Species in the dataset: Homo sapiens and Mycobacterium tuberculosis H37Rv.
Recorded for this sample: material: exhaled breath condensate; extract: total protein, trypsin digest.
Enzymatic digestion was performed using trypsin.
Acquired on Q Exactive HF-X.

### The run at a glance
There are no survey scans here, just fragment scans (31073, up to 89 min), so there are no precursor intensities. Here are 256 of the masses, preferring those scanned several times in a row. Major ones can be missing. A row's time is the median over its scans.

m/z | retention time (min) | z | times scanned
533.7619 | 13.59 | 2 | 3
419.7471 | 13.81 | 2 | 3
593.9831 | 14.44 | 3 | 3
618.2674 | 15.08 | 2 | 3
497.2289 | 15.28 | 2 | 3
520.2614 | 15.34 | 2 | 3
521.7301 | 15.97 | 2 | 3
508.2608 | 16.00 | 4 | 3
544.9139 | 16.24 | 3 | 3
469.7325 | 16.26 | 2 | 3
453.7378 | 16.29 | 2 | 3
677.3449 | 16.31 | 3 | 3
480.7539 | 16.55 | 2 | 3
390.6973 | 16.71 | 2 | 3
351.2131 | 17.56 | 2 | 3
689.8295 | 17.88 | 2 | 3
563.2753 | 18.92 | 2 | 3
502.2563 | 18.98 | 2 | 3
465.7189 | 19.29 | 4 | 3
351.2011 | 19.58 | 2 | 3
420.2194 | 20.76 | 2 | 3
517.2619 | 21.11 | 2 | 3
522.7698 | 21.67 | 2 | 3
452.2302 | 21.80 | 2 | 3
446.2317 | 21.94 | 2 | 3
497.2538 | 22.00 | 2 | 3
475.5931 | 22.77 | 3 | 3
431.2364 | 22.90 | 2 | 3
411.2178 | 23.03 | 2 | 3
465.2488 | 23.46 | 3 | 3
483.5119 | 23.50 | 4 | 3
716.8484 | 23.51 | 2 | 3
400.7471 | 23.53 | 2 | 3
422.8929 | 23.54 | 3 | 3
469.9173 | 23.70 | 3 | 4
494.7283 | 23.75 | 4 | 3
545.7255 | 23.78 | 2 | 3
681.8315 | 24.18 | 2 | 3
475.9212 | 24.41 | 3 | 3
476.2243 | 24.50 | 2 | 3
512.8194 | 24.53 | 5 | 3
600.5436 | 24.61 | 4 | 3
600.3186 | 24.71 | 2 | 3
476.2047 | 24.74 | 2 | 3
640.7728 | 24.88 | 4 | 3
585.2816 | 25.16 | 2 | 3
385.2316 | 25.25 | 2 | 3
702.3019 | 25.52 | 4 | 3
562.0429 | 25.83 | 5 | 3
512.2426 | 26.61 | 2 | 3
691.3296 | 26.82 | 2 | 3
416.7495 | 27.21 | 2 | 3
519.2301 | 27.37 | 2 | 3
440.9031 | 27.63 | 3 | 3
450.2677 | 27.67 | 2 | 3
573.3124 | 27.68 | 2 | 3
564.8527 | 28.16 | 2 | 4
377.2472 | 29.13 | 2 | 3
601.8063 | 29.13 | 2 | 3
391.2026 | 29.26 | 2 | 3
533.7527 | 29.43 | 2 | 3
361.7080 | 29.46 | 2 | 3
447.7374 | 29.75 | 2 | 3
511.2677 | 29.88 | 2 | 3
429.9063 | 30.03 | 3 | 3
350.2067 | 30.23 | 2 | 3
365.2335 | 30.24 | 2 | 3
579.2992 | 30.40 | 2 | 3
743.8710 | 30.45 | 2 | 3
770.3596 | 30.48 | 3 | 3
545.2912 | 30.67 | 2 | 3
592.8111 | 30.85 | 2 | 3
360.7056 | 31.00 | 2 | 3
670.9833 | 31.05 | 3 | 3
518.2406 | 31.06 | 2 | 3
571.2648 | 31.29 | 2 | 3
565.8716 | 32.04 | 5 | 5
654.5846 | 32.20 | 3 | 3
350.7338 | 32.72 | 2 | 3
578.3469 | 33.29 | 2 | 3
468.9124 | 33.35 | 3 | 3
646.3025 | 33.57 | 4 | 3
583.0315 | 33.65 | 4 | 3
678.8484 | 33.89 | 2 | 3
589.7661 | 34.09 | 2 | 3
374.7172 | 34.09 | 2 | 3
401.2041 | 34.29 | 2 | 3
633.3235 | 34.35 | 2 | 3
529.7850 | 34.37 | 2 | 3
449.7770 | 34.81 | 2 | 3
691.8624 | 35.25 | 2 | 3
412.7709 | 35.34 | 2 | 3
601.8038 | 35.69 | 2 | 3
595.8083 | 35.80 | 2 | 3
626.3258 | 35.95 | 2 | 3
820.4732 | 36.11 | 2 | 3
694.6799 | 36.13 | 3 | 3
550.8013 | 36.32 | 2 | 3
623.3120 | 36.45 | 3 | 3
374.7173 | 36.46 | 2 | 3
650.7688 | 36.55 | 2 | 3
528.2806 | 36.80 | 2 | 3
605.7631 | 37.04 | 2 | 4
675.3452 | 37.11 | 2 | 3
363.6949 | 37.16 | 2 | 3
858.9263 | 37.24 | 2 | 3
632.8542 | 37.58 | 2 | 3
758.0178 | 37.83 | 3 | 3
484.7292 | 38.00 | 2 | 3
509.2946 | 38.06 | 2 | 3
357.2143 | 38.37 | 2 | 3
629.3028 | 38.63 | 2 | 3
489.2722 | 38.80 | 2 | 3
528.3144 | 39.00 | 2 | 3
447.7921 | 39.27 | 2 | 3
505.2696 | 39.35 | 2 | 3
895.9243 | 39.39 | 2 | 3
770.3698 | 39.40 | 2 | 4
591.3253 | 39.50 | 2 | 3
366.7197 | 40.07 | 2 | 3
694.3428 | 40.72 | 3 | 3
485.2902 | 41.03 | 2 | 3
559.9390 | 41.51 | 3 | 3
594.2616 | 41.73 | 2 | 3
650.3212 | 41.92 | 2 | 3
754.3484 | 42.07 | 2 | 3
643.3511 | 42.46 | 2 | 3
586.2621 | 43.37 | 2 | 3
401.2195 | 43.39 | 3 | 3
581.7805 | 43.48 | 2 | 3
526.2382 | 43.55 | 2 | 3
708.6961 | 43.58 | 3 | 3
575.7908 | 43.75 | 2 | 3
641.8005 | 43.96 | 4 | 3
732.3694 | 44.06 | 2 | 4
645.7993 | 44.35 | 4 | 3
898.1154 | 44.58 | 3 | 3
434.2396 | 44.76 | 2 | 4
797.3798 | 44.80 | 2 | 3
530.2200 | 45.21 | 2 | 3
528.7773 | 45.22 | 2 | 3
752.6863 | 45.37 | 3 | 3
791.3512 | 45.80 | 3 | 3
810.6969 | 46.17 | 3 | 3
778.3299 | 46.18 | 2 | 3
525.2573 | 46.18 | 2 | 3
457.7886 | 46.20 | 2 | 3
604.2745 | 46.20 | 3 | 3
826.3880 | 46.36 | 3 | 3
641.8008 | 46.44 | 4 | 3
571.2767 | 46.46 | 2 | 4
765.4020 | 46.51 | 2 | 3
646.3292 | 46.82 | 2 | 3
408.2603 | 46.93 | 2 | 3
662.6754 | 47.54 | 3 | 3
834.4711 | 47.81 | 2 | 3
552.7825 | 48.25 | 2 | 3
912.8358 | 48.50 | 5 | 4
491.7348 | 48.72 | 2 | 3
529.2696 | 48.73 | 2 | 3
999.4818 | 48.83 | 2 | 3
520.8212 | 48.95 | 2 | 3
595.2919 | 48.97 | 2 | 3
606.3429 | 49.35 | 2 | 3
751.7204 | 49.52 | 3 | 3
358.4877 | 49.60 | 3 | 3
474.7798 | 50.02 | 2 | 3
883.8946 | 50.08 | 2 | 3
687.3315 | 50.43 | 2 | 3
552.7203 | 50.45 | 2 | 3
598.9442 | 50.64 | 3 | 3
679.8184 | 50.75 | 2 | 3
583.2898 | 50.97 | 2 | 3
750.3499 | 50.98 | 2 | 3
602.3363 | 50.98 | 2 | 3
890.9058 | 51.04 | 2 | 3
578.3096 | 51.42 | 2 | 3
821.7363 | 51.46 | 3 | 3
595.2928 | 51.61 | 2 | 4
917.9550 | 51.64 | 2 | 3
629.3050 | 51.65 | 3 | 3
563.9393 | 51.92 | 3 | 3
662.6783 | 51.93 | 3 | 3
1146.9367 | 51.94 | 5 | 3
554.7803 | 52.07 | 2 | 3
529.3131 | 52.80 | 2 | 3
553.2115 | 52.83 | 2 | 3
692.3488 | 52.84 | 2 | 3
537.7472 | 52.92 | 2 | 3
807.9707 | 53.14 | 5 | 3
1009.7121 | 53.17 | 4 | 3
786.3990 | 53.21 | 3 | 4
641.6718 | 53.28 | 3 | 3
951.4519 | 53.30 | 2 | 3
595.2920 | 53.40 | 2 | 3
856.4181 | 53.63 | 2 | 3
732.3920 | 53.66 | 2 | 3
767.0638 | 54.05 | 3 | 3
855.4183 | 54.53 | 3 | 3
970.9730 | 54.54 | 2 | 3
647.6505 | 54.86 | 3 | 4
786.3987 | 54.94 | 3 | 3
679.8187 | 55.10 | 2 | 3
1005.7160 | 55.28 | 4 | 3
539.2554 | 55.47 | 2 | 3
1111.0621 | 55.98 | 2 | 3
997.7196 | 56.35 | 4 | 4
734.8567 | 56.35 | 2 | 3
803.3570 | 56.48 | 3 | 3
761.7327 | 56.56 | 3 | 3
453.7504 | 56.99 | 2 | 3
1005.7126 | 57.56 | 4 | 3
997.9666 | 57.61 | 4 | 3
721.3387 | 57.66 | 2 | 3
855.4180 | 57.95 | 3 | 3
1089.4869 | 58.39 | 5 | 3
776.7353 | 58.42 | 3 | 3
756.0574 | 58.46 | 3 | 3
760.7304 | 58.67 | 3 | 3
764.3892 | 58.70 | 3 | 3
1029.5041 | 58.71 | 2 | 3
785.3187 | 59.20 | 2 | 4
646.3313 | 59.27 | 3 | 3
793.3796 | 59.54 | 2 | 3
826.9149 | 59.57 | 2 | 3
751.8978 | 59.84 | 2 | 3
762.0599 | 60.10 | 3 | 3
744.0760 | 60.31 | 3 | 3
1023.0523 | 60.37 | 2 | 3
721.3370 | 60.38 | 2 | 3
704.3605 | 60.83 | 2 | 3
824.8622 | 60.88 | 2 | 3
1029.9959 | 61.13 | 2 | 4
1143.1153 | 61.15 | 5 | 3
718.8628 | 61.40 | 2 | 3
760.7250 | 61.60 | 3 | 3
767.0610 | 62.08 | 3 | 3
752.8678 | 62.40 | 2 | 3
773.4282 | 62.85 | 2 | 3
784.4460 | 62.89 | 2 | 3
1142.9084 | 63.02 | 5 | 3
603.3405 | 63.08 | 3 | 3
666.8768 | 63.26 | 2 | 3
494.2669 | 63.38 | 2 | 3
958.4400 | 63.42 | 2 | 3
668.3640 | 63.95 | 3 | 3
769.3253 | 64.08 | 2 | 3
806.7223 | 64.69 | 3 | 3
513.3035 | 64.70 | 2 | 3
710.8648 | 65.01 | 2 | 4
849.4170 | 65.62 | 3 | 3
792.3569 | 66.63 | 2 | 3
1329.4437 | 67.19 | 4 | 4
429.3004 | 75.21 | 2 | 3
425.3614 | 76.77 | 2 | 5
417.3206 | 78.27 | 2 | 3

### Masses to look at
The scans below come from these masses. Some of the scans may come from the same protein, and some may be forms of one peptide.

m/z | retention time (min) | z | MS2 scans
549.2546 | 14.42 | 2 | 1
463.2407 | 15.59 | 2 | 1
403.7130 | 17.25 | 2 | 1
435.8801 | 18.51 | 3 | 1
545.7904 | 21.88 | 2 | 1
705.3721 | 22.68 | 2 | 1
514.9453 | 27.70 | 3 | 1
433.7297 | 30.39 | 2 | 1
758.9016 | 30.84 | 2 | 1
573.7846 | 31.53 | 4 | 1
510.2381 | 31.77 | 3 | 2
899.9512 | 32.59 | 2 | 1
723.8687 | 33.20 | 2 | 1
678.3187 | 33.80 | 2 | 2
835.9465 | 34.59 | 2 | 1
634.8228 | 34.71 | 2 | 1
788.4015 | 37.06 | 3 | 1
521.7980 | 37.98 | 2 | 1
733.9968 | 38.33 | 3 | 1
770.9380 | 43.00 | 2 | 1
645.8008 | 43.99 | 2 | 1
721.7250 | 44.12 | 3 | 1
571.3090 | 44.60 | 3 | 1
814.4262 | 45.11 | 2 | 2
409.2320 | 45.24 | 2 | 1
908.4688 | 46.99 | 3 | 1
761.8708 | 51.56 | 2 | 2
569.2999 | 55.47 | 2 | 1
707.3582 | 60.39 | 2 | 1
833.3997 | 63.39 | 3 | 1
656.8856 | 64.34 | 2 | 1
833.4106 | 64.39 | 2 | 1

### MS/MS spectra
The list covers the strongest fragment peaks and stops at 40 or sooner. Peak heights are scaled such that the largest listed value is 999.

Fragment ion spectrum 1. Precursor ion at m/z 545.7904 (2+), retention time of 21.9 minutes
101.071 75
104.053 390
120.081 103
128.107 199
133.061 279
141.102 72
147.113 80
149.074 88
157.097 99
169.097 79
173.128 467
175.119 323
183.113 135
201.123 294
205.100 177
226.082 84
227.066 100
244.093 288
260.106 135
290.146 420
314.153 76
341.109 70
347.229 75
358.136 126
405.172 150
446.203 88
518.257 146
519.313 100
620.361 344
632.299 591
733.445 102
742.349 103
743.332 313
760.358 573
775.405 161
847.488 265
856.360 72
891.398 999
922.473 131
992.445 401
Putative IDs:
1) DQNITTASIK - firm, 99%
Protein: Secreted protein (Rv1006, O05592, Mycobacterium tuberculosis)
Ion assignments: 101.071 is immonium Q; 147.113 is y1; 226.082 is b2-H2O; 227.066 is b2-NH3; 244.093 is b2; 341.109 is b3-NH3; 347.229 is y3; 358.136 is b3; 519.313 is y5; 620.361 is y6; 733.445 is y7; 847.488 is y8

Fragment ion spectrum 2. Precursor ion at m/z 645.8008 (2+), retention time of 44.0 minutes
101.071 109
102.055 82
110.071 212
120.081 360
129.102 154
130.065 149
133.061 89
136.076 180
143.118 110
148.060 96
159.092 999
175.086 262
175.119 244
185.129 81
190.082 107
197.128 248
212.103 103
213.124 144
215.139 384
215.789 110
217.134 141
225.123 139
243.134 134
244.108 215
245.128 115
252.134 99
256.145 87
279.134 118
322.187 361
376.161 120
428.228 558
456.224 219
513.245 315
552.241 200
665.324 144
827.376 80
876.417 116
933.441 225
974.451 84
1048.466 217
Putative IDs:
1) ELDGPNIDDFR - firm, 99%
Protein: DNA topoisomerase 1 (topA, P9WG49, Mycobacterium tuberculosis)
Ion assignments: 102.055 is a1; 120.081 is immonium F; 175.119 is y1; 215.139 is a2; 225.123 is b2-H2O; 243.134 is b2; 322.187 is y2; 552.241 is y4; 665.324 is y5; 876.417 is y7; 933.441 is y8; 1048.466 is y9

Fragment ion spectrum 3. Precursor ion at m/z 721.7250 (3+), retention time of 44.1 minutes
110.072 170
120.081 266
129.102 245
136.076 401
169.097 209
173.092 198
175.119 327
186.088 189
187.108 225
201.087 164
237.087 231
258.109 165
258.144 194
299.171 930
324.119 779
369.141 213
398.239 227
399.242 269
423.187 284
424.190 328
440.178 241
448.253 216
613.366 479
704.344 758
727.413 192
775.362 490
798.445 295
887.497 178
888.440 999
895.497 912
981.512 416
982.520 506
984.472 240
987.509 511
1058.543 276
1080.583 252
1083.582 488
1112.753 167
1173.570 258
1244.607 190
Putative IDs:
1) VSAFPHTQLVTSPANPEIVR - firm, 99%
Protein: Secreted protein (Rv1006, O05592, Mycobacterium tuberculosis)
Ion assignments: 110.072 is immonium H; 120.081 is immonium F; 169.097 is b2-H2O; 175.119 is y1; 187.108 is b2; 258.144 is b3; 448.253 is y8++; 613.366 is y5; 727.413 is y6; 798.445 is y7; 895.497 is y8; 981.512 is b9; 982.520 is y9; 1080.583 is b10; 1083.582 is y10

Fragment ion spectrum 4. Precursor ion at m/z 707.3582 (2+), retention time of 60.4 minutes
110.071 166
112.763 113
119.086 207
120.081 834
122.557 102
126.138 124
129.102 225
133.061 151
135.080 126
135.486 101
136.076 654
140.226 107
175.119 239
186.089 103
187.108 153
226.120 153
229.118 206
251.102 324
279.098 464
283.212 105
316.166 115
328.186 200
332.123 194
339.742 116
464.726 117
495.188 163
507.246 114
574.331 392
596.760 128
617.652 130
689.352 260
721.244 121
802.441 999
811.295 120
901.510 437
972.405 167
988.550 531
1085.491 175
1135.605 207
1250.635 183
Putative IDs:
1) YDFSVIDNALTR - good, 90%
Protein: Secreted protein (Rv1006, O05592, Mycobacterium tuberculosis)
Ion assignments: 120.081 is immonium F; 136.076 is immonium Y; 175.119 is y1; 186.089 is internal-NA; 187.108 is internal-SV; 229.118 is internal-ID; 251.102 is a2; 279.098 is b2; 328.186 is internal-VID; 495.188 is b4-H2O; 574.331 is y5; 689.352 is y6; 802.441 is y7; 901.510 is y8; 988.550 is y9; 1135.605 is y10; 1250.635 is y11

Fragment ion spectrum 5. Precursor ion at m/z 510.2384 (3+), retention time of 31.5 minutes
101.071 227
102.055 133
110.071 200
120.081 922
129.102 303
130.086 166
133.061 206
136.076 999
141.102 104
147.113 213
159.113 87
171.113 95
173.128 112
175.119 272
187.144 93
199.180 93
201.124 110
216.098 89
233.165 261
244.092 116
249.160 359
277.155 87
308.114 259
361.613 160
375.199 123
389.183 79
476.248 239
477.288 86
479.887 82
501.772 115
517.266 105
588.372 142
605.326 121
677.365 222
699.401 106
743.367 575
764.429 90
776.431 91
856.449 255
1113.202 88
Putative IDs: no confident match

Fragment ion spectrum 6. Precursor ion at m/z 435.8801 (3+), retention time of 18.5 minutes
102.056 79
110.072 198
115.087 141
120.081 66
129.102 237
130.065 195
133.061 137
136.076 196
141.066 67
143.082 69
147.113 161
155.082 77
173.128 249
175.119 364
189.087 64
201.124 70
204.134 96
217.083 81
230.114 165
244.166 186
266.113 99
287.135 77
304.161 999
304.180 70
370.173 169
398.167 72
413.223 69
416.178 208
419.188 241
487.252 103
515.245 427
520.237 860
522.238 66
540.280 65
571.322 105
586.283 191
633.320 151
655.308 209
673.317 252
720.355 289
Putative IDs:
1) KGDDVASITDER - firm, 99%
Protein: DNA topoisomerase 1 (topA, P9WG49, Mycobacterium tuberculosis)
Ion assignments: 102.056 is immonium E; 173.128 is internal-SI-CO; 175.119 is y1; 189.087 is internal-TD-CO; 201.124 is internal-SI; 217.083 is internal-TD; 287.135 is y2-NH3; 304.161 is y2; 398.167 is b4-H2O; 416.178 is b4; 419.188 is y3; 487.252 is a5; 515.245 is b5; 520.237 is y4; 586.283 is b6; 633.320 is y5; 655.308 is b7-H2O; 673.317 is b7; 720.355 is y6

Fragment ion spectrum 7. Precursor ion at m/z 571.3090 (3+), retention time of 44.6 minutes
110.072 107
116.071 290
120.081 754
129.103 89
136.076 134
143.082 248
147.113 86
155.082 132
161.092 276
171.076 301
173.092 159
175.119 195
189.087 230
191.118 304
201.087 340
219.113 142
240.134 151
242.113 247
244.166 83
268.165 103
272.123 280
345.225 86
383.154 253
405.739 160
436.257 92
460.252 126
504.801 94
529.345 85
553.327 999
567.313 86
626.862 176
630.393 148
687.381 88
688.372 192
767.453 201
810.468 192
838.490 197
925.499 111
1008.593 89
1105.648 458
Putative IDs:
1) STAEAFPGLAHTAALVR - firm, 98%
Protein: Conserved protein (Rv3205c, O05861, Mycobacterium tuberculosis)
Ion assignments: 110.072 is immonium H; 120.081 is immonium F; 143.082 is internal-AA; 155.082 is internal-PG; 161.092 is a2; 171.076 is b2-H2O; 173.092 is internal-TA; 175.119 is y1; 189.087 is b2; 191.118 is internal-AF-CO; 201.087 is internal-AE; 219.113 is internal-AF; 242.113 is b3-H2O; 268.165 is internal-PGL; 272.123 is internal-AEA; 504.801 is y10++; 529.345 is y5; 553.327 is y11++; 626.862 is y12++; 630.393 is y6; 767.453 is y7; 838.490 is y8; 1008.593 is y10; 1105.648 is y11

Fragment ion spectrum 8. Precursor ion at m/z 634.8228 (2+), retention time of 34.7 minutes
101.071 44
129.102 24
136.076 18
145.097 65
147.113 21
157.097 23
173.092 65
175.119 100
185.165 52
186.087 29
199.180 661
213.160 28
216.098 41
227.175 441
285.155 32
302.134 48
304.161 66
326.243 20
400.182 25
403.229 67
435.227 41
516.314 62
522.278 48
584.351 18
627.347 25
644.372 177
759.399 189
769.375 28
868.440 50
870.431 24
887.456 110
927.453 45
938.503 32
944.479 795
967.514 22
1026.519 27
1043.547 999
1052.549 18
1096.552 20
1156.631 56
Putative IDs:
1) TAEVVDAFTTSK - good, 90%
Protein: Probable serine protease HtrA1 (htrA1, O06291, Mycobacterium tuberculosis)
Ion assignments: 129.102 is y1-H2O; 145.097 is a2; 147.113 is y1; 173.092 is b2; 302.134 is b3; 769.375 is y7; 868.440 is y8; 967.514 is y9; 1096.552 is y10
Probably mixed in: IIVGQDQLVER [z=2] - 175.119 is y1; 227.175 is b2; 304.161 is y2; 326.243 is b3; 403.229 is y3; 516.314 is y4; 644.372 is y5; 759.399 is y6; 887.456 is y7; 944.479 is y8; 1043.547 is y9; 1156.631 is y10

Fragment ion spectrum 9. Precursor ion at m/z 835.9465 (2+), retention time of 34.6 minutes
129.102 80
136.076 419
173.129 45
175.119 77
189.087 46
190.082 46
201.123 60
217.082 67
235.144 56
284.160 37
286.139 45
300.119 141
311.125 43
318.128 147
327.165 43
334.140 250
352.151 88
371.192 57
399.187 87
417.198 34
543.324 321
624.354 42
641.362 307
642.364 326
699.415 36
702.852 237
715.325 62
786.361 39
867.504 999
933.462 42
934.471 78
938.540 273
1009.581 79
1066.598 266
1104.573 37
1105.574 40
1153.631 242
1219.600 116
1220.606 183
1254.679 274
Putative IDs:
1) TDTVTSGAAPAGVPGTLR - good, 90%
Protein: 3'-phosphoadenosine 5'-phosphate phosphatase (cysQ, P9WKJ1, Mycobacterium tuberculosis)
Ion assignments: 173.129 is internal-TV-CO; 175.119 is y1; 189.087 is a2; 201.123 is internal-TV; 217.082 is b2; 300.119 is b3-H2O; 318.128 is b3; 399.187 is b4-H2O; 417.198 is b4; 543.324 is y5; 699.415 is y7; 715.325 is b8-H2O; 786.361 is b9-H2O; 867.504 is y9; 938.540 is y10; 1009.581 is y11; 1066.598 is y12; 1153.631 is y13; 1254.679 is y14

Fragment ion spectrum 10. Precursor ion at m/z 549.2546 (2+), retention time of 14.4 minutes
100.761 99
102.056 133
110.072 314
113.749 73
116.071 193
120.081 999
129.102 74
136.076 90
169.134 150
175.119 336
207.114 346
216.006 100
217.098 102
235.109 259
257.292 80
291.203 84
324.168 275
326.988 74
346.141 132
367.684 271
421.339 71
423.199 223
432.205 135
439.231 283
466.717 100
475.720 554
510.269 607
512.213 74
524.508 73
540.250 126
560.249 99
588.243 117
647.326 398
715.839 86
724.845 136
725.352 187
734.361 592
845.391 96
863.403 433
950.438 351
Putative IDs:
1) FSESHATYR - firm, 99%
Protein: Serine/threonine-protein kinase PknE (pknE, P9WI77, Mycobacterium tuberculosis)
Ion assignments: 102.056 is immonium E; 110.072 is immonium H; 120.081 is immonium F; 136.076 is immonium Y; 175.119 is y1; 207.114 is a2; 217.098 is b2-H2O; 235.109 is b2; 324.168 is y5++; 346.141 is b3-H2O; 367.684 is y6++; 423.199 is y7-H2O++; 432.205 is y7++; 439.231 is y3; 466.717 is y8-H2O++; 475.720 is y8++; 510.269 is y4; 540.250 is precursor-H2O++; 560.249 is a5; 588.243 is b5; 647.326 is y5; 734.361 is y6; 845.391 is y7-H2O; 863.403 is y7; 950.438 is y8

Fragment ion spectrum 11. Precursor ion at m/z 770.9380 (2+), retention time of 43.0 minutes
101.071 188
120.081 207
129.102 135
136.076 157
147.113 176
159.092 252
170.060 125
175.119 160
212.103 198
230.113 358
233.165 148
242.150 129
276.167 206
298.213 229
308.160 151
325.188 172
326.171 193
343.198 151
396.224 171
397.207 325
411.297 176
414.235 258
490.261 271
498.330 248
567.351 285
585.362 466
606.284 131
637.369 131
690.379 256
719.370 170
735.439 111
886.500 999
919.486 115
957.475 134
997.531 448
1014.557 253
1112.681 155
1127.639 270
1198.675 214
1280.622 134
Putative IDs:
1) QTLAIQPVSIGSAGAK - firm, 99%
Protein: 3'-phosphoadenosine 5'-phosphate phosphatase (cysQ, P9WKJ1, Mycobacterium tuberculosis)
Ion assignments: 101.071 is a1; 129.102 is y1-H2O; 147.113 is y1; 212.103 is b2-H2O; 230.113 is b2; 242.150 is internal-IQ; 298.213 is internal-LAI; 325.188 is b3-H2O; 326.171 is b3-NH3; 343.198 is b3; 396.224 is b4-H2O; 397.207 is b4-NH3; 414.235 is b4; 490.261 is y6; 637.369 is b6-H2O; 690.379 is y8; 886.500 is y10; 997.531 is y11-NH3; 1014.557 is y11; 1127.639 is y12; 1198.675 is y13

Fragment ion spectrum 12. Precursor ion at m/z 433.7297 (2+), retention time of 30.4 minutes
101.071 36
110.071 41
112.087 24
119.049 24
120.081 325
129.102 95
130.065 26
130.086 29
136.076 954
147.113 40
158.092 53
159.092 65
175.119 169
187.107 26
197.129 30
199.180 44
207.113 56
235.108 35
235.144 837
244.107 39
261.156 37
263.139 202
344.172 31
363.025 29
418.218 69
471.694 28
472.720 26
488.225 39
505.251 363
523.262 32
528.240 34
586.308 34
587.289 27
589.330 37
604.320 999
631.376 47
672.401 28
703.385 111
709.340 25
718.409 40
Putative IDs:
1) YVVSGWR - firm, 98%
Protein: Conserved protein (Rv3205c, O05861, Mycobacterium tuberculosis)
Ion assignments: 112.087 is immonium R-NH3; 136.076 is immonium Y; 158.092 is y1-NH3; 159.092 is immonium W; 175.119 is y1; 187.107 is internal-VS; 235.144 is a2; 244.107 is internal-GW; 263.139 is b2; 344.172 is y2-NH3; 418.218 is y3; 488.225 is y4-NH3; 505.251 is y4; 586.308 is y5-H2O; 587.289 is y5-NH3; 604.320 is y5; 703.385 is y6

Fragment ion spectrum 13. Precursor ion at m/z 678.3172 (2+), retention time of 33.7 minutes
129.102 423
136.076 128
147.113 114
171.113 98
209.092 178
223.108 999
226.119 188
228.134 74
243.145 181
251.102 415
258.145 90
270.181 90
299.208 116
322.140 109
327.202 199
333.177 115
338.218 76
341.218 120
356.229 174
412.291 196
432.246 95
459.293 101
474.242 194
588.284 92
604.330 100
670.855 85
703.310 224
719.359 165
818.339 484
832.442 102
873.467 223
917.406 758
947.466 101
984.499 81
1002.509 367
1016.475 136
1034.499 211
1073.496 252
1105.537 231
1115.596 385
Putative IDs:
1) SYASDIDTAVADK - firm, 99%
Protein: Serine/threonine-protein kinase PknE (pknE, P9WI77, Mycobacterium tuberculosis)
Ion assignments: 129.102 is y1-H2O; 136.076 is immonium Y; 147.113 is y1; 223.108 is a2; 251.102 is b2; 322.140 is b3; 333.177 is y3; 432.246 is y4; 474.242 is y9++; 604.330 is y6; 719.359 is y7; 832.442 is y8; 947.466 is y9; 1034.499 is y10; 1105.537 is y11

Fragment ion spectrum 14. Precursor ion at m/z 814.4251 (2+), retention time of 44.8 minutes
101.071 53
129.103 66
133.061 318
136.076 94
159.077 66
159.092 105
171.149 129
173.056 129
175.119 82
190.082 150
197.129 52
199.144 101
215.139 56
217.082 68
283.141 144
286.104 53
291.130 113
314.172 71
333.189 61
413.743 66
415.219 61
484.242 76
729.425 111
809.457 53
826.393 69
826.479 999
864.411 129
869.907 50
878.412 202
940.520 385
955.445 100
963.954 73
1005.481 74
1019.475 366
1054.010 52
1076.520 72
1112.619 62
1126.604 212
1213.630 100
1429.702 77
Putative IDs:
1) VVDTSWNPPVTVSAR - firm, 99%
Protein: Conserved protein (Rv0443, O53728, Mycobacterium tuberculosis)
Ion assignments: 159.077 is internal-SA; 159.092 is immonium W; 171.149 is a2; 175.119 is y1; 197.129 is internal-PV; 199.144 is b2; 217.082 is internal-DT; 314.172 is b3; 333.189 is y3; 413.743 is y8++; 415.219 is b4; 484.242 is b5-H2O; 729.425 is y7; 809.457 is y8-NH3; 826.479 is y8; 940.520 is y9; 1126.604 is y10; 1213.630 is y11; 1429.702 is y13

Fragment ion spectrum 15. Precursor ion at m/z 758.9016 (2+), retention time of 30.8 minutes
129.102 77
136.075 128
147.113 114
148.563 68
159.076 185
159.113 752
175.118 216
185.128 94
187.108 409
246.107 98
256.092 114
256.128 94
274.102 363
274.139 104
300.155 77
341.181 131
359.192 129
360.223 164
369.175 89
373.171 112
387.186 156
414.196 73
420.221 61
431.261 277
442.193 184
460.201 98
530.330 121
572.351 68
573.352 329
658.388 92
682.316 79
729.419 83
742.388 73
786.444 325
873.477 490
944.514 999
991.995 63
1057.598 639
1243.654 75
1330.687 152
Putative IDs:
1) SVSN[Deamidated]AIASGAQVANVK - firm, 98%
Protein: Probable serine protease HtrA1 (htrA1, O06291, Mycobacterium tuberculosis)
Ion assignments: 129.102 is y1-H2O; 147.113 is y1; 159.076 is internal-AS; 159.113 is a2; 185.128 is internal-AI; 187.108 is b2; 256.092 is internal-SN[Deamidated]A-H2O; 256.128 is b3-H2O; 274.102 is internal-SN[Deamidated]A; 274.139 is b3; 300.155 is internal-N[Deamidated]AI; 360.223 is y3; 373.171 is internal-VSN[Deamidated]A; 387.186 is internal-SN[Deamidated]AI; 431.261 is y4; 442.193 is b5-H2O; 460.201 is b5; 530.330 is y5; 658.388 is y6; 729.419 is y7; 786.444 is y8; 873.477 is y9; 944.514 is y10; 1057.598 is y11; 1243.654 is y13; 1330.687 is y14

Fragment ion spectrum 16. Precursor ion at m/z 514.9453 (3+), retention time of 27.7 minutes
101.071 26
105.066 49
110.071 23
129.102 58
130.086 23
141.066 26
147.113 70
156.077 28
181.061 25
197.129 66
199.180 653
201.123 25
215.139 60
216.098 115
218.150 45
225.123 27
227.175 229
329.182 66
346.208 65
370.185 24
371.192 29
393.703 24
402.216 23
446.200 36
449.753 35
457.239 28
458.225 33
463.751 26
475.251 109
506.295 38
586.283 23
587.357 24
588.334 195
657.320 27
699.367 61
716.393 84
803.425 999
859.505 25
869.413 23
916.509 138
Putative IDs:
1) ELGTDPASGKPMVIK - tentative, 60%
2) none of these - tentative, 40%
Protein: DNA topoisomerase 1 (topA, P9WG49, Mycobacterium tuberculosis), if the peptide is right
Ion assignments: 129.102 is y1-H2O; 130.086 is y1-NH3; 147.113 is y1; 215.139 is a2; 225.123 is b2-H2O; 587.357 is y5; 859.505 is y8
Probably mixed in: LLSQLEQAK [z=2] - 218.150 is y2; 227.175 is b2; 346.208 is y3; 475.251 is y4; 588.334 is y5; 716.393 is y6; 803.425 is y7; 916.509 is y8

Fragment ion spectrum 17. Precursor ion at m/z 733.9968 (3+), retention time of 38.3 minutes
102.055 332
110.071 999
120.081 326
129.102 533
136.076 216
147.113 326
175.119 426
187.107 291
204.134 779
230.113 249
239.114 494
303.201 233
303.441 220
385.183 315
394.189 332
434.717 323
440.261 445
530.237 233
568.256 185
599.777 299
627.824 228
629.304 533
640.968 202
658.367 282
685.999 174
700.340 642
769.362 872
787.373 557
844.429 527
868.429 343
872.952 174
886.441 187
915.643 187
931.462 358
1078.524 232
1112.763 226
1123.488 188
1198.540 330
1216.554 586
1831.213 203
Putative IDs: unassigned

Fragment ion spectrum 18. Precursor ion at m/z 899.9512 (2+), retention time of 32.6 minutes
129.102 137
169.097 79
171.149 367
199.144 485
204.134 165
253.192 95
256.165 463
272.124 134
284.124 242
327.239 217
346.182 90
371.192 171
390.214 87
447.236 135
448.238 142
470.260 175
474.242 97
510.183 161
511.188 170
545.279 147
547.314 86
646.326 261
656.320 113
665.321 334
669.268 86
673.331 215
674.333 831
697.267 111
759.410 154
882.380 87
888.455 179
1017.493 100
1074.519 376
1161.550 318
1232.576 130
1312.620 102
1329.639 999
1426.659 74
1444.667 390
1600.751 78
Putative IDs:
1) VVGVDPASGEEITAQNGR - firm, 99%
Protein: DNA topoisomerase 1 (topA, P9WG49, Mycobacterium tuberculosis)
Ion assignments: 169.097 is internal-PA; 171.149 is a2; 199.144 is b2; 256.165 is b3; 272.124 is internal-GVD; 284.124 is internal-DPA; 346.182 is y3; 371.192 is internal-VGVD; 470.260 is b5; 474.242 is y4; 545.279 is y5; 646.326 is y6; 656.320 is y13-H2O++; 665.321 is y13++; 759.410 is y7; 888.455 is y8; 1017.493 is y9; 1074.519 is y10; 1161.550 is y11; 1232.576 is y12; 1312.620 is y13-NH3; 1329.639 is y13; 1426.659 is y14-H2O; 1444.667 is y14; 1600.751 is y16

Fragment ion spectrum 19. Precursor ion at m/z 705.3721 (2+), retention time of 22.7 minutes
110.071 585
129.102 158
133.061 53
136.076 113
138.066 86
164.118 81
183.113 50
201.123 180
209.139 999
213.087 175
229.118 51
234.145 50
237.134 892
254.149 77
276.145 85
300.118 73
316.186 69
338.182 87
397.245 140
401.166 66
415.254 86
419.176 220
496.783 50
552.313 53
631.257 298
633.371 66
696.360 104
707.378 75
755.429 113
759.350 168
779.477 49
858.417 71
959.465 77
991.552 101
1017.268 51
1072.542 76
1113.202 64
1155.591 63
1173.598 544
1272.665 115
Putative IDs:
1) HVTLTVKPDPDST - good, 90%
Protein: Probable serine protease HtrA1 (htrA1, O06291, Mycobacterium tuberculosis)
Ion assignments: 110.071 is immonium H; 183.113 is internal-VT-H2O; 201.123 is internal-VT; 209.139 is a2; 213.087 is internal-PD; 237.134 is b2; 300.118 is internal-PDS; 316.186 is internal-TLT; 338.182 is b3; 401.166 is y4-H2O; 415.254 is internal-VTLT; 419.176 is y4; 552.313 is b5; 631.257 is y6; 633.371 is b6-H2O; 696.360 is precursor-H2O++; 759.350 is y7; 779.477 is b7; 858.417 is y8; 959.465 is y9; 991.552 is b9; 1072.542 is y10; 1155.591 is y11-H2O; 1173.598 is y11; 1272.665 is y12

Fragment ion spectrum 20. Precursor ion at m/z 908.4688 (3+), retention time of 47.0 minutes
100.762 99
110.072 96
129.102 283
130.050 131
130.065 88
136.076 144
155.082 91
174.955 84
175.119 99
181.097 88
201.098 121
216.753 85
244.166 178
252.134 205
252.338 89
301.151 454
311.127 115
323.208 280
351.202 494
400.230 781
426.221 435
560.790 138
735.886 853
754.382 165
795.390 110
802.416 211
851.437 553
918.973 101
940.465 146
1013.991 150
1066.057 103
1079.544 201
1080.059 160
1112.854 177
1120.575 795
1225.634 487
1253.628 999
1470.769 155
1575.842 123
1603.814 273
Putative IDs:
1) AGWEERPLQSVPPGVPTAPPAADPQR - tentative, 60%
2) none of these - tentative, 40%
Protein: Conserved protein (Rv3205c, O05861, Mycobacterium tuberculosis), if the peptide is right
Ion assignments: 155.082 is internal-PG; 175.119 is y1; 252.134 is internal-PPG; 351.202 is internal-VPPG; 400.230 is y3; 426.221 is y8++; 560.790 is y11++; 735.886 is y15++; 754.382 is y7; 802.416 is b15++; 851.437 is y8; 1120.575 is y11; 1225.634 is a11; 1253.628 is b11; 1470.769 is y15; 1603.814 is b15

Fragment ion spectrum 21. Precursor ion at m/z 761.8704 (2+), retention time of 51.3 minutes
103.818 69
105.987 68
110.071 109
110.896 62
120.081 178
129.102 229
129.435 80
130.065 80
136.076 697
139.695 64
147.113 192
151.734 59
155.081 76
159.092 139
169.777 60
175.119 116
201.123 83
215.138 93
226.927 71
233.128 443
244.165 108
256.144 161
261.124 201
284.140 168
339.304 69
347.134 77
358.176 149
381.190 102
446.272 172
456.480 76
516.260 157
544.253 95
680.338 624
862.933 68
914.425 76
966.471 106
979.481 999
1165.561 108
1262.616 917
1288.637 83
Putative IDs:
1) YPPWPASYDASLR - firm, 99%
Protein: Secreted protein (Rv1006, O05592, Mycobacterium tuberculosis)
Ion assignments: 136.076 is immonium Y; 159.092 is immonium W; 175.119 is y1; 201.123 is internal-SL; 233.128 is a2; 256.144 is internal-PW-CO; 261.124 is b2; 284.140 is internal-PW; 358.176 is b3; 381.190 is internal-PPW; 446.272 is y4; 516.260 is a4; 544.253 is b4; 680.338 is y12++; 979.481 is y9; 1165.561 is y10; 1262.616 is y11

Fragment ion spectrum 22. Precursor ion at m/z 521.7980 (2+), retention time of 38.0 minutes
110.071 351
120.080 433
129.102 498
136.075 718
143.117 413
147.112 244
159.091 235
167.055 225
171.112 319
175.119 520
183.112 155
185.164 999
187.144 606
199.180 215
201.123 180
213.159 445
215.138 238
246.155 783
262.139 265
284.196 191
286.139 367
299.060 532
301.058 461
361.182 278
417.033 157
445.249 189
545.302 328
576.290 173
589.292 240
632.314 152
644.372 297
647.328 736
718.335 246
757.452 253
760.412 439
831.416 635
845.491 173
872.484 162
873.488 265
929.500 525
Putative IDs:
1) IGDLVEQIR - firm, 99%
Protein: Carboxypeptidase Rv3627c (Rv3627c, O06380, Mycobacterium tuberculosis)
Ion assignments: 143.117 is a2; 171.112 is b2; 175.119 is y1; 286.139 is b3; 545.302 is y4; 644.372 is y5; 757.452 is y6; 872.484 is y7; 929.500 is y8

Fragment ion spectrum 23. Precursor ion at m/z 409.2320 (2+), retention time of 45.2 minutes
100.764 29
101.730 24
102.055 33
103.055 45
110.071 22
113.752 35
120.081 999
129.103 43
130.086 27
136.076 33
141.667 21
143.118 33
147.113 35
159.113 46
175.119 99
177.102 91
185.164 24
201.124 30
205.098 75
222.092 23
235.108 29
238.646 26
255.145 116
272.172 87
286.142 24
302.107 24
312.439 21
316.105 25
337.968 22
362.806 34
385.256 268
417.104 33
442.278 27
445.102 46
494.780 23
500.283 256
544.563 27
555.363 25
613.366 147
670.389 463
Putative IDs:
1) FGLDLPR - firm, 98%
Protein: Conserved protein (Rv0443, O53728, Mycobacterium tuberculosis)
Ion assignments: 120.081 is immonium F; 175.119 is y1; 177.102 is a2; 205.098 is b2; 255.145 is y2-NH3; 272.172 is y2; 286.142 is internal-GLD; 385.256 is y3; 500.283 is y4; 613.366 is y5; 670.389 is y6

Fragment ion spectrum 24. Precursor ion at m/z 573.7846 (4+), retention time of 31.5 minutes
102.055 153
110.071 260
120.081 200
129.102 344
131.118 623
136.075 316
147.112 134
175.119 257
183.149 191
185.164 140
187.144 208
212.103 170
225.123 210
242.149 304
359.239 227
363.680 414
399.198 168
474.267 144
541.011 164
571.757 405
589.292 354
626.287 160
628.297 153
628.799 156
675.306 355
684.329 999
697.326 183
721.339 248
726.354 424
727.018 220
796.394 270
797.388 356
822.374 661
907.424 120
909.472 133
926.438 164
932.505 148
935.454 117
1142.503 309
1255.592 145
Putative IDs:
1) LQAERPGDAVLSEEAHDDLAR - firm, 99%
Protein: 3'-phosphoadenosine 5'-phosphate phosphatase (cysQ, P9WKJ1, Mycobacterium tuberculosis)
Ion assignments: 102.055 is immonium E; 110.071 is immonium H; 175.119 is y1; 225.123 is b2-NH3; 242.149 is b2; 359.239 is y3; 363.680 is y6++; 399.198 is y7++; 474.267 is y4; 571.757 is y10++; 589.292 is y5; 628.297 is y11++; 628.799 is y11++ isotope; 684.329 is y19+++; 726.354 is y6; 727.018 is y20+++; 797.388 is y7; 926.438 is y8; 1142.503 is y10; 1255.592 is y11

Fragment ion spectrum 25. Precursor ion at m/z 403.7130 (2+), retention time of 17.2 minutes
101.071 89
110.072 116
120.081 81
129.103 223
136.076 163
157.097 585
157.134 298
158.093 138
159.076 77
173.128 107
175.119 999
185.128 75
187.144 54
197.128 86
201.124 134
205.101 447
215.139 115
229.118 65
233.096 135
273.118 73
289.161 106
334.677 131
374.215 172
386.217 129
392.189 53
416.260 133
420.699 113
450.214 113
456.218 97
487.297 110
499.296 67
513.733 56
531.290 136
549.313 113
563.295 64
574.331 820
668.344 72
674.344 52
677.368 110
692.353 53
Putative IDs:
1) TMSIAQR - firm, 98%
Protein: DNA topoisomerase 1 (topA, P9WG49, Mycobacterium tuberculosis)
Ion assignments: 101.071 is immonium Q; 157.134 is internal-IA-CO; 158.093 is y1-NH3; 173.128 is internal-SI-CO; 175.119 is y1; 185.128 is internal-IA; 201.124 is internal-SI; 205.101 is a2; 233.096 is b2; 374.215 is y3; 487.297 is y4; 574.331 is y5

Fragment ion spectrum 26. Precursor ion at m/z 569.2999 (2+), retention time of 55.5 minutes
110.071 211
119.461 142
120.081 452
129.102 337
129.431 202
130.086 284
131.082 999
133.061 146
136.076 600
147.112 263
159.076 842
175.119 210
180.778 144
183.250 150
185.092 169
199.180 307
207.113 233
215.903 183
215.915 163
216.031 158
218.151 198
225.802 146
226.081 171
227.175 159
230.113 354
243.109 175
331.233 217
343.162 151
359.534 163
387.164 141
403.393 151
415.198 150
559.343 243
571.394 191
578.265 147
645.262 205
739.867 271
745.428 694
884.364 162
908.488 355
Putative IDs:
1) SAAYWDILAK - firm, 99%
Protein: DNA topoisomerase 1 (topA, P9WG49, Mycobacterium tuberculosis)
Ion assignments: 129.102 is y1-H2O; 130.086 is y1-NH3; 131.082 is a2; 136.076 is immonium Y; 147.112 is y1; 159.076 is b2; 199.180 is internal-IL-CO; 218.151 is y2; 227.175 is internal-IL; 230.113 is b3; 331.233 is y3; 415.198 is internal-WDI; 559.343 is y5; 745.428 is y6; 908.488 is y7

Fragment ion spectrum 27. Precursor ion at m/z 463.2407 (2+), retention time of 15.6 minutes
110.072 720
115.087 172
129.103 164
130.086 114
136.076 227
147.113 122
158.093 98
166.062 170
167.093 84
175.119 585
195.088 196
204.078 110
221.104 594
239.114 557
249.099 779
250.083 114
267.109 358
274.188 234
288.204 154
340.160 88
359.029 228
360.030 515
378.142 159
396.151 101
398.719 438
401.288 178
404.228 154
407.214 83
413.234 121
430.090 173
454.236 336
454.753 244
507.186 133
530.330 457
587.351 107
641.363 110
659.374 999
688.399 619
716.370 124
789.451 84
Putative IDs:
1) EHEEIIR - firm, 99%
Protein: Methyl-branched alkylpyrone synthesis polyketide synthase-like Pks11 (pks11, P9WPF3, Mycobacterium tuberculosis)
Ion assignments: 110.072 is immonium H; 158.093 is y1-NH3; 175.119 is y1; 239.114 is a2; 249.099 is b2-H2O; 267.109 is b2; 288.204 is y2; 378.142 is b3-H2O; 396.151 is b3; 398.719 is y6++; 401.288 is y3; 454.236 is precursor-H2O++; 507.186 is b4-H2O; 530.330 is y4; 641.363 is y5-H2O; 659.374 is y5

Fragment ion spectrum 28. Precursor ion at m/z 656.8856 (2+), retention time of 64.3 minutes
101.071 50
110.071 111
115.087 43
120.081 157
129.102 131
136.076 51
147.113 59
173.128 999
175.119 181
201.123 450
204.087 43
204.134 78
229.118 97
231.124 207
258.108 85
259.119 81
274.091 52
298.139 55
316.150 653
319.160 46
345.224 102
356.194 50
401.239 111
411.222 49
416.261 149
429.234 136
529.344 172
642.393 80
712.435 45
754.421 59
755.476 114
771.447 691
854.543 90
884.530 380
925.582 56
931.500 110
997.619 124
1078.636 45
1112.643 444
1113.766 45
Putative IDs:
1) SIDLINQLAGLR - firm, 99%
Protein: Conserved protein (Rv3205c, O05861, Mycobacterium tuberculosis)
Ion assignments: 101.071 is immonium Q; 173.128 is a2; 175.119 is y1; 201.123 is b2; 229.118 is internal-ID; 298.139 is b3-H2O; 316.150 is b3; 345.224 is y3; 356.194 is internal-INQ; 401.239 is a4; 411.222 is b4-H2O; 416.261 is y4; 429.234 is b4; 529.344 is y5; 754.421 is y7-NH3; 771.447 is y7; 884.530 is y8; 997.619 is y9; 1112.643 is y10

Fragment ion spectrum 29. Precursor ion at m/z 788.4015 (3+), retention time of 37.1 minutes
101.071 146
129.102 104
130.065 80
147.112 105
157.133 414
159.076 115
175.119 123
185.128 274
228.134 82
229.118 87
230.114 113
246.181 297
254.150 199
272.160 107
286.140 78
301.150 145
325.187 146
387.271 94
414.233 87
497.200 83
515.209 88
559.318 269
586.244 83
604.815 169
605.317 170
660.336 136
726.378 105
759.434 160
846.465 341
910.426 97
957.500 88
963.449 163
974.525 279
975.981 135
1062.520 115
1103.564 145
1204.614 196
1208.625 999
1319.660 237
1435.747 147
Putative IDs:
1) ALSAAGN[Deamidated]GDAVVQPSGAGIHEVDVK - fair, 75%
2) none of these - speculative, 25%
Protein: Uncharacterized protein Rv0814c (sseC2, P0CG95, Mycobacterium tuberculosis), if the peptide is right
Ion assignments: 101.071 is immonium Q; 129.102 is y1-H2O; 147.112 is y1; 157.133 is a2; 159.076 is internal-SA; 185.128 is b2; 228.134 is internal-VQ; 229.118 is internal-EV; 230.114 is internal-SAA; 246.181 is y2; 254.150 is b3-H2O; 272.160 is b3; 286.140 is internal-DAV; 325.187 is b4-H2O; 414.233 is b5; 604.815 is y12++; 605.317 is y12++ isotope; 660.336 is y13-NH3++; 726.378 is y6; 910.426 is b11-H2O; 1208.625 is y12; 1319.660 is y13-NH3; 1435.747 is y14

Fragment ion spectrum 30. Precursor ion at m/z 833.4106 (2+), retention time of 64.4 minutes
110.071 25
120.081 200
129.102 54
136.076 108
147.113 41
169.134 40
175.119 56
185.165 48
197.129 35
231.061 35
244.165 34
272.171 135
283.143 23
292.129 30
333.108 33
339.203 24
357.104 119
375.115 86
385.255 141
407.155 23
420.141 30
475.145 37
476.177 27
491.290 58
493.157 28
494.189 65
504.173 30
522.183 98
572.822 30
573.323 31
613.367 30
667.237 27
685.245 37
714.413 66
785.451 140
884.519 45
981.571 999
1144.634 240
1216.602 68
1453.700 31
Putative IDs:
1) DDSGFYPVATLDIPR - firm, 99%
Protein: Secreted protein (Rv1006, O05592, Mycobacterium tuberculosis)
Ion assignments: 120.081 is immonium F; 136.076 is immonium Y; 169.134 is internal-PV-CO; 175.119 is y1; 197.129 is internal-PV; 231.061 is b2; 272.171 is y2; 292.129 is internal-SGF; 357.104 is b4-H2O; 375.115 is b4; 385.255 is y3; 407.155 is internal-DSGF; 491.290 is y9++; 494.189 is a5; 504.173 is b5-H2O; 522.183 is b5; 572.822 is y10++; 573.323 is y10++ isotope; 613.367 is y5; 667.237 is b6-H2O; 685.245 is b6; 714.413 is y6; 785.451 is y7; 884.519 is y8; 981.571 is y9; 1144.634 is y10

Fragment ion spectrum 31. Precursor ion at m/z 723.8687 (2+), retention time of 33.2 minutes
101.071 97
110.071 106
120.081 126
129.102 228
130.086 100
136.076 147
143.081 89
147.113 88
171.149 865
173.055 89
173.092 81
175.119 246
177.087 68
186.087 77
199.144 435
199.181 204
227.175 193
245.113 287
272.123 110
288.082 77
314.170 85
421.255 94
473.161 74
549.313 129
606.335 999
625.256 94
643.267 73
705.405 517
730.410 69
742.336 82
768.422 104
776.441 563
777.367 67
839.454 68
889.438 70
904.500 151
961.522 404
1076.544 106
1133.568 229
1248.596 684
Putative IDs:
1) VVDGDGQAVGGAFVR - firm, 99%
Protein: Uncharacterized protein Rv0814c (sseC2, P0CG95, Mycobacterium tuberculosis)
Ion assignments: 101.071 is immonium Q; 120.081 is immonium F; 171.149 is a2; 173.055 is internal-DG; 175.119 is y1; 186.087 is internal-GQ; 199.144 is b2; 272.123 is internal-VDG; 288.082 is internal-DGD; 314.170 is b3; 421.255 is y3; 549.313 is y5; 606.335 is y6; 705.405 is y7; 742.336 is b8; 776.441 is y8; 904.500 is y9; 961.522 is y10; 1076.544 is y11; 1133.568 is y12; 1248.596 is y13

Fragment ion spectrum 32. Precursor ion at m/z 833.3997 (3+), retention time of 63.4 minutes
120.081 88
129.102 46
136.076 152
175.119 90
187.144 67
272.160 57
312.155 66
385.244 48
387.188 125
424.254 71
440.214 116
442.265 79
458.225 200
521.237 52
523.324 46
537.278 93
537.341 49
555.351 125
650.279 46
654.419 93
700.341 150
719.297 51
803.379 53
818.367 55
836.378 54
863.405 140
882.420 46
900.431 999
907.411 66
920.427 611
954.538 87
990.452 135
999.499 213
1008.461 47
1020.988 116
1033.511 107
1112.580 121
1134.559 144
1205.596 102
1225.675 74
Putative IDs:
1) DTLGAPGPGPDESVATLGYYSQFR - good, 90%
Protein: Secreted protein (Rv1006, O05592, Mycobacterium tuberculosis)
Ion assignments: 120.081 is immonium F; 136.076 is immonium Y; 175.119 is y1; 272.160 is internal-TLG; 312.155 is b3-H2O; 385.244 is internal-VATL; 387.188 is b4; 440.214 is b5-H2O; 458.225 is b5; 521.237 is internal-PGPGPD; 537.278 is y4; 700.341 is y5; 863.405 is y6; 920.427 is y7; 1020.988 is y19++; 1033.511 is y8; 1134.559 is y9; 1205.596 is y10
Probably mixed in: GIISALLVPPETEEAK [z=2] - 442.265 is b5; 555.351 is b6; 803.379 is y7; 900.431 is y8; 999.499 is y9; 1112.580 is y10; 1225.675 is y11

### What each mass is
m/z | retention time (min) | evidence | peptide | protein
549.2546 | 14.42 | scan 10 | FSESHATYR | pknE
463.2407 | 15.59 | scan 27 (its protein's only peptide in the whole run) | EHEEIIR | pks11 (rests on one peptide)
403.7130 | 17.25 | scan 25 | TMSIAQR | topA
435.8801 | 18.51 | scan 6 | KGDDVASITDER | topA
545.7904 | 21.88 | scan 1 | DQNITTASIK | Secreted protein (O05592)
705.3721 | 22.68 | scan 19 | HVTLTVKPDPDST | htrA1
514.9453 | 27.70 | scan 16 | ELGTDPASGKPMVIK (uncertain) | topA, if the peptide is right
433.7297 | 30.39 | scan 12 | YVVSGWR | Conserved protein (O05861)
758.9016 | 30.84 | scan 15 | SVSN[Deamidated]AIASGAQVANVK | htrA1
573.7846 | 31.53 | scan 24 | LQAERPGDAVLSEEAHDDLAR | cysQ
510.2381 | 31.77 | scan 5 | unlabelled | -
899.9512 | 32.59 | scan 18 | VVGVDPASGEEITAQNGR | topA
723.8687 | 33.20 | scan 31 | VVDGDGQAVGGAFVR | sseC2
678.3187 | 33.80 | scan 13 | SYASDIDTAVADK | pknE
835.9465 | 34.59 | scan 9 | TDTVTSGAAPAGVPGTLR | cysQ
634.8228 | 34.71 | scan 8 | TAEVVDAFTTSK | htrA1
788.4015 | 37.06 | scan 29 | ALSAAGN[Deamidated]GDAVVQPSGAGIHEVDVK (uncertain) | sseC2, if the peptide is right
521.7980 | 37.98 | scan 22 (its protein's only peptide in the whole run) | IGDLVEQIR | Rv3627c (rests on one peptide)
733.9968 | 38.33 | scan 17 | unlabelled | -
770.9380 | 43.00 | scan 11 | QTLAIQPVSIGSAGAK | cysQ
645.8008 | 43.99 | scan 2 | ELDGPNIDDFR | topA
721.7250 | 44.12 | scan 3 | VSAFPHTQLVTSPANPEIVR | Secreted protein (O05592)
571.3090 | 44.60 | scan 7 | STAEAFPGLAHTAALVR | Conserved protein (O05861)
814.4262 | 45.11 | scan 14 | VVDTSWNPPVTVSAR | Conserved protein (O53728)
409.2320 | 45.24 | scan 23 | FGLDLPR | Conserved protein (O53728)
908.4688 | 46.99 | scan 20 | AGWEERPLQSVPPGVPTAPPAADPQR (uncertain) | Conserved protein (O05861), if the peptide is right
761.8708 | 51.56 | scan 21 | YPPWPASYDASLR | Secreted protein (O05592)
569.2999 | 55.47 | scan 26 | SAAYWDILAK | topA
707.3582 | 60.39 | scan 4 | YDFSVIDNALTR | Secreted protein (O05592)
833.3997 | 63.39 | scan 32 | DTLGAPGPGPDESVATLGYYSQFR | Secreted protein (O05592)
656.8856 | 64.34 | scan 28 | SIDLINQLAGLR | Conserved protein (O05861)
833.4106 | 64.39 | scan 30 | DDSGFYPVATLDIPR | Secreted protein (O05592)

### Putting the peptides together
- Scans 1, 3, 4, 21, 30 and 32: 6 peptides of Secreted protein (Rv1006, O05592, Mycobacterium tuberculosis). These scans cover residues 78-90, 114-125, 235-268, 275-294 and 544-558 of its 567 residues.
- Scans 2, 6, 18, 25 and 26: 5 peptides of DNA topoisomerase 1 (topA, P9WG49, Mycobacterium tuberculosis). These scans cover residues 215-224, 327-333, 408-418, 789-806 and 889-900 of its 934 residues. Scan 16 may belong here too.
- Scans 7, 12 and 28: 3 peptides of Conserved protein (Rv3205c, O05861, Mycobacterium tuberculosis). These scans cover residues 84-90, 172-183 and 273-289 of its 292 residues. Scan 20 may belong here too.
- Scans 8, 15 and 19: 3 peptides of Probable serine protease HtrA1 (htrA1, O06291, Mycobacterium tuberculosis). These scans cover residues 202-213, 448-463 and 516-528 of its 528 residues.
- Scans 9, 11 and 24: 3 peptides of 3'-phosphoadenosine 5'-phosphate phosphatase (cysQ, P9WKJ1, Mycobacterium tuberculosis). These scans cover residues 61-81, 141-158 and 175-190 of its 267 residues.
- Scans 10 and 13: 2 peptides of Serine/threonine-protein kinase PknE (pknE, P9WI77, Mycobacterium tuberculosis). These scans cover residues 187-195 and 418-430 of its 566 residues.
- Scans 14 and 23: 2 peptides of Conserved protein (Rv0443, O53728, Mycobacterium tuberculosis). These scans cover residues 80-86 and 134-148 of its 171 residues.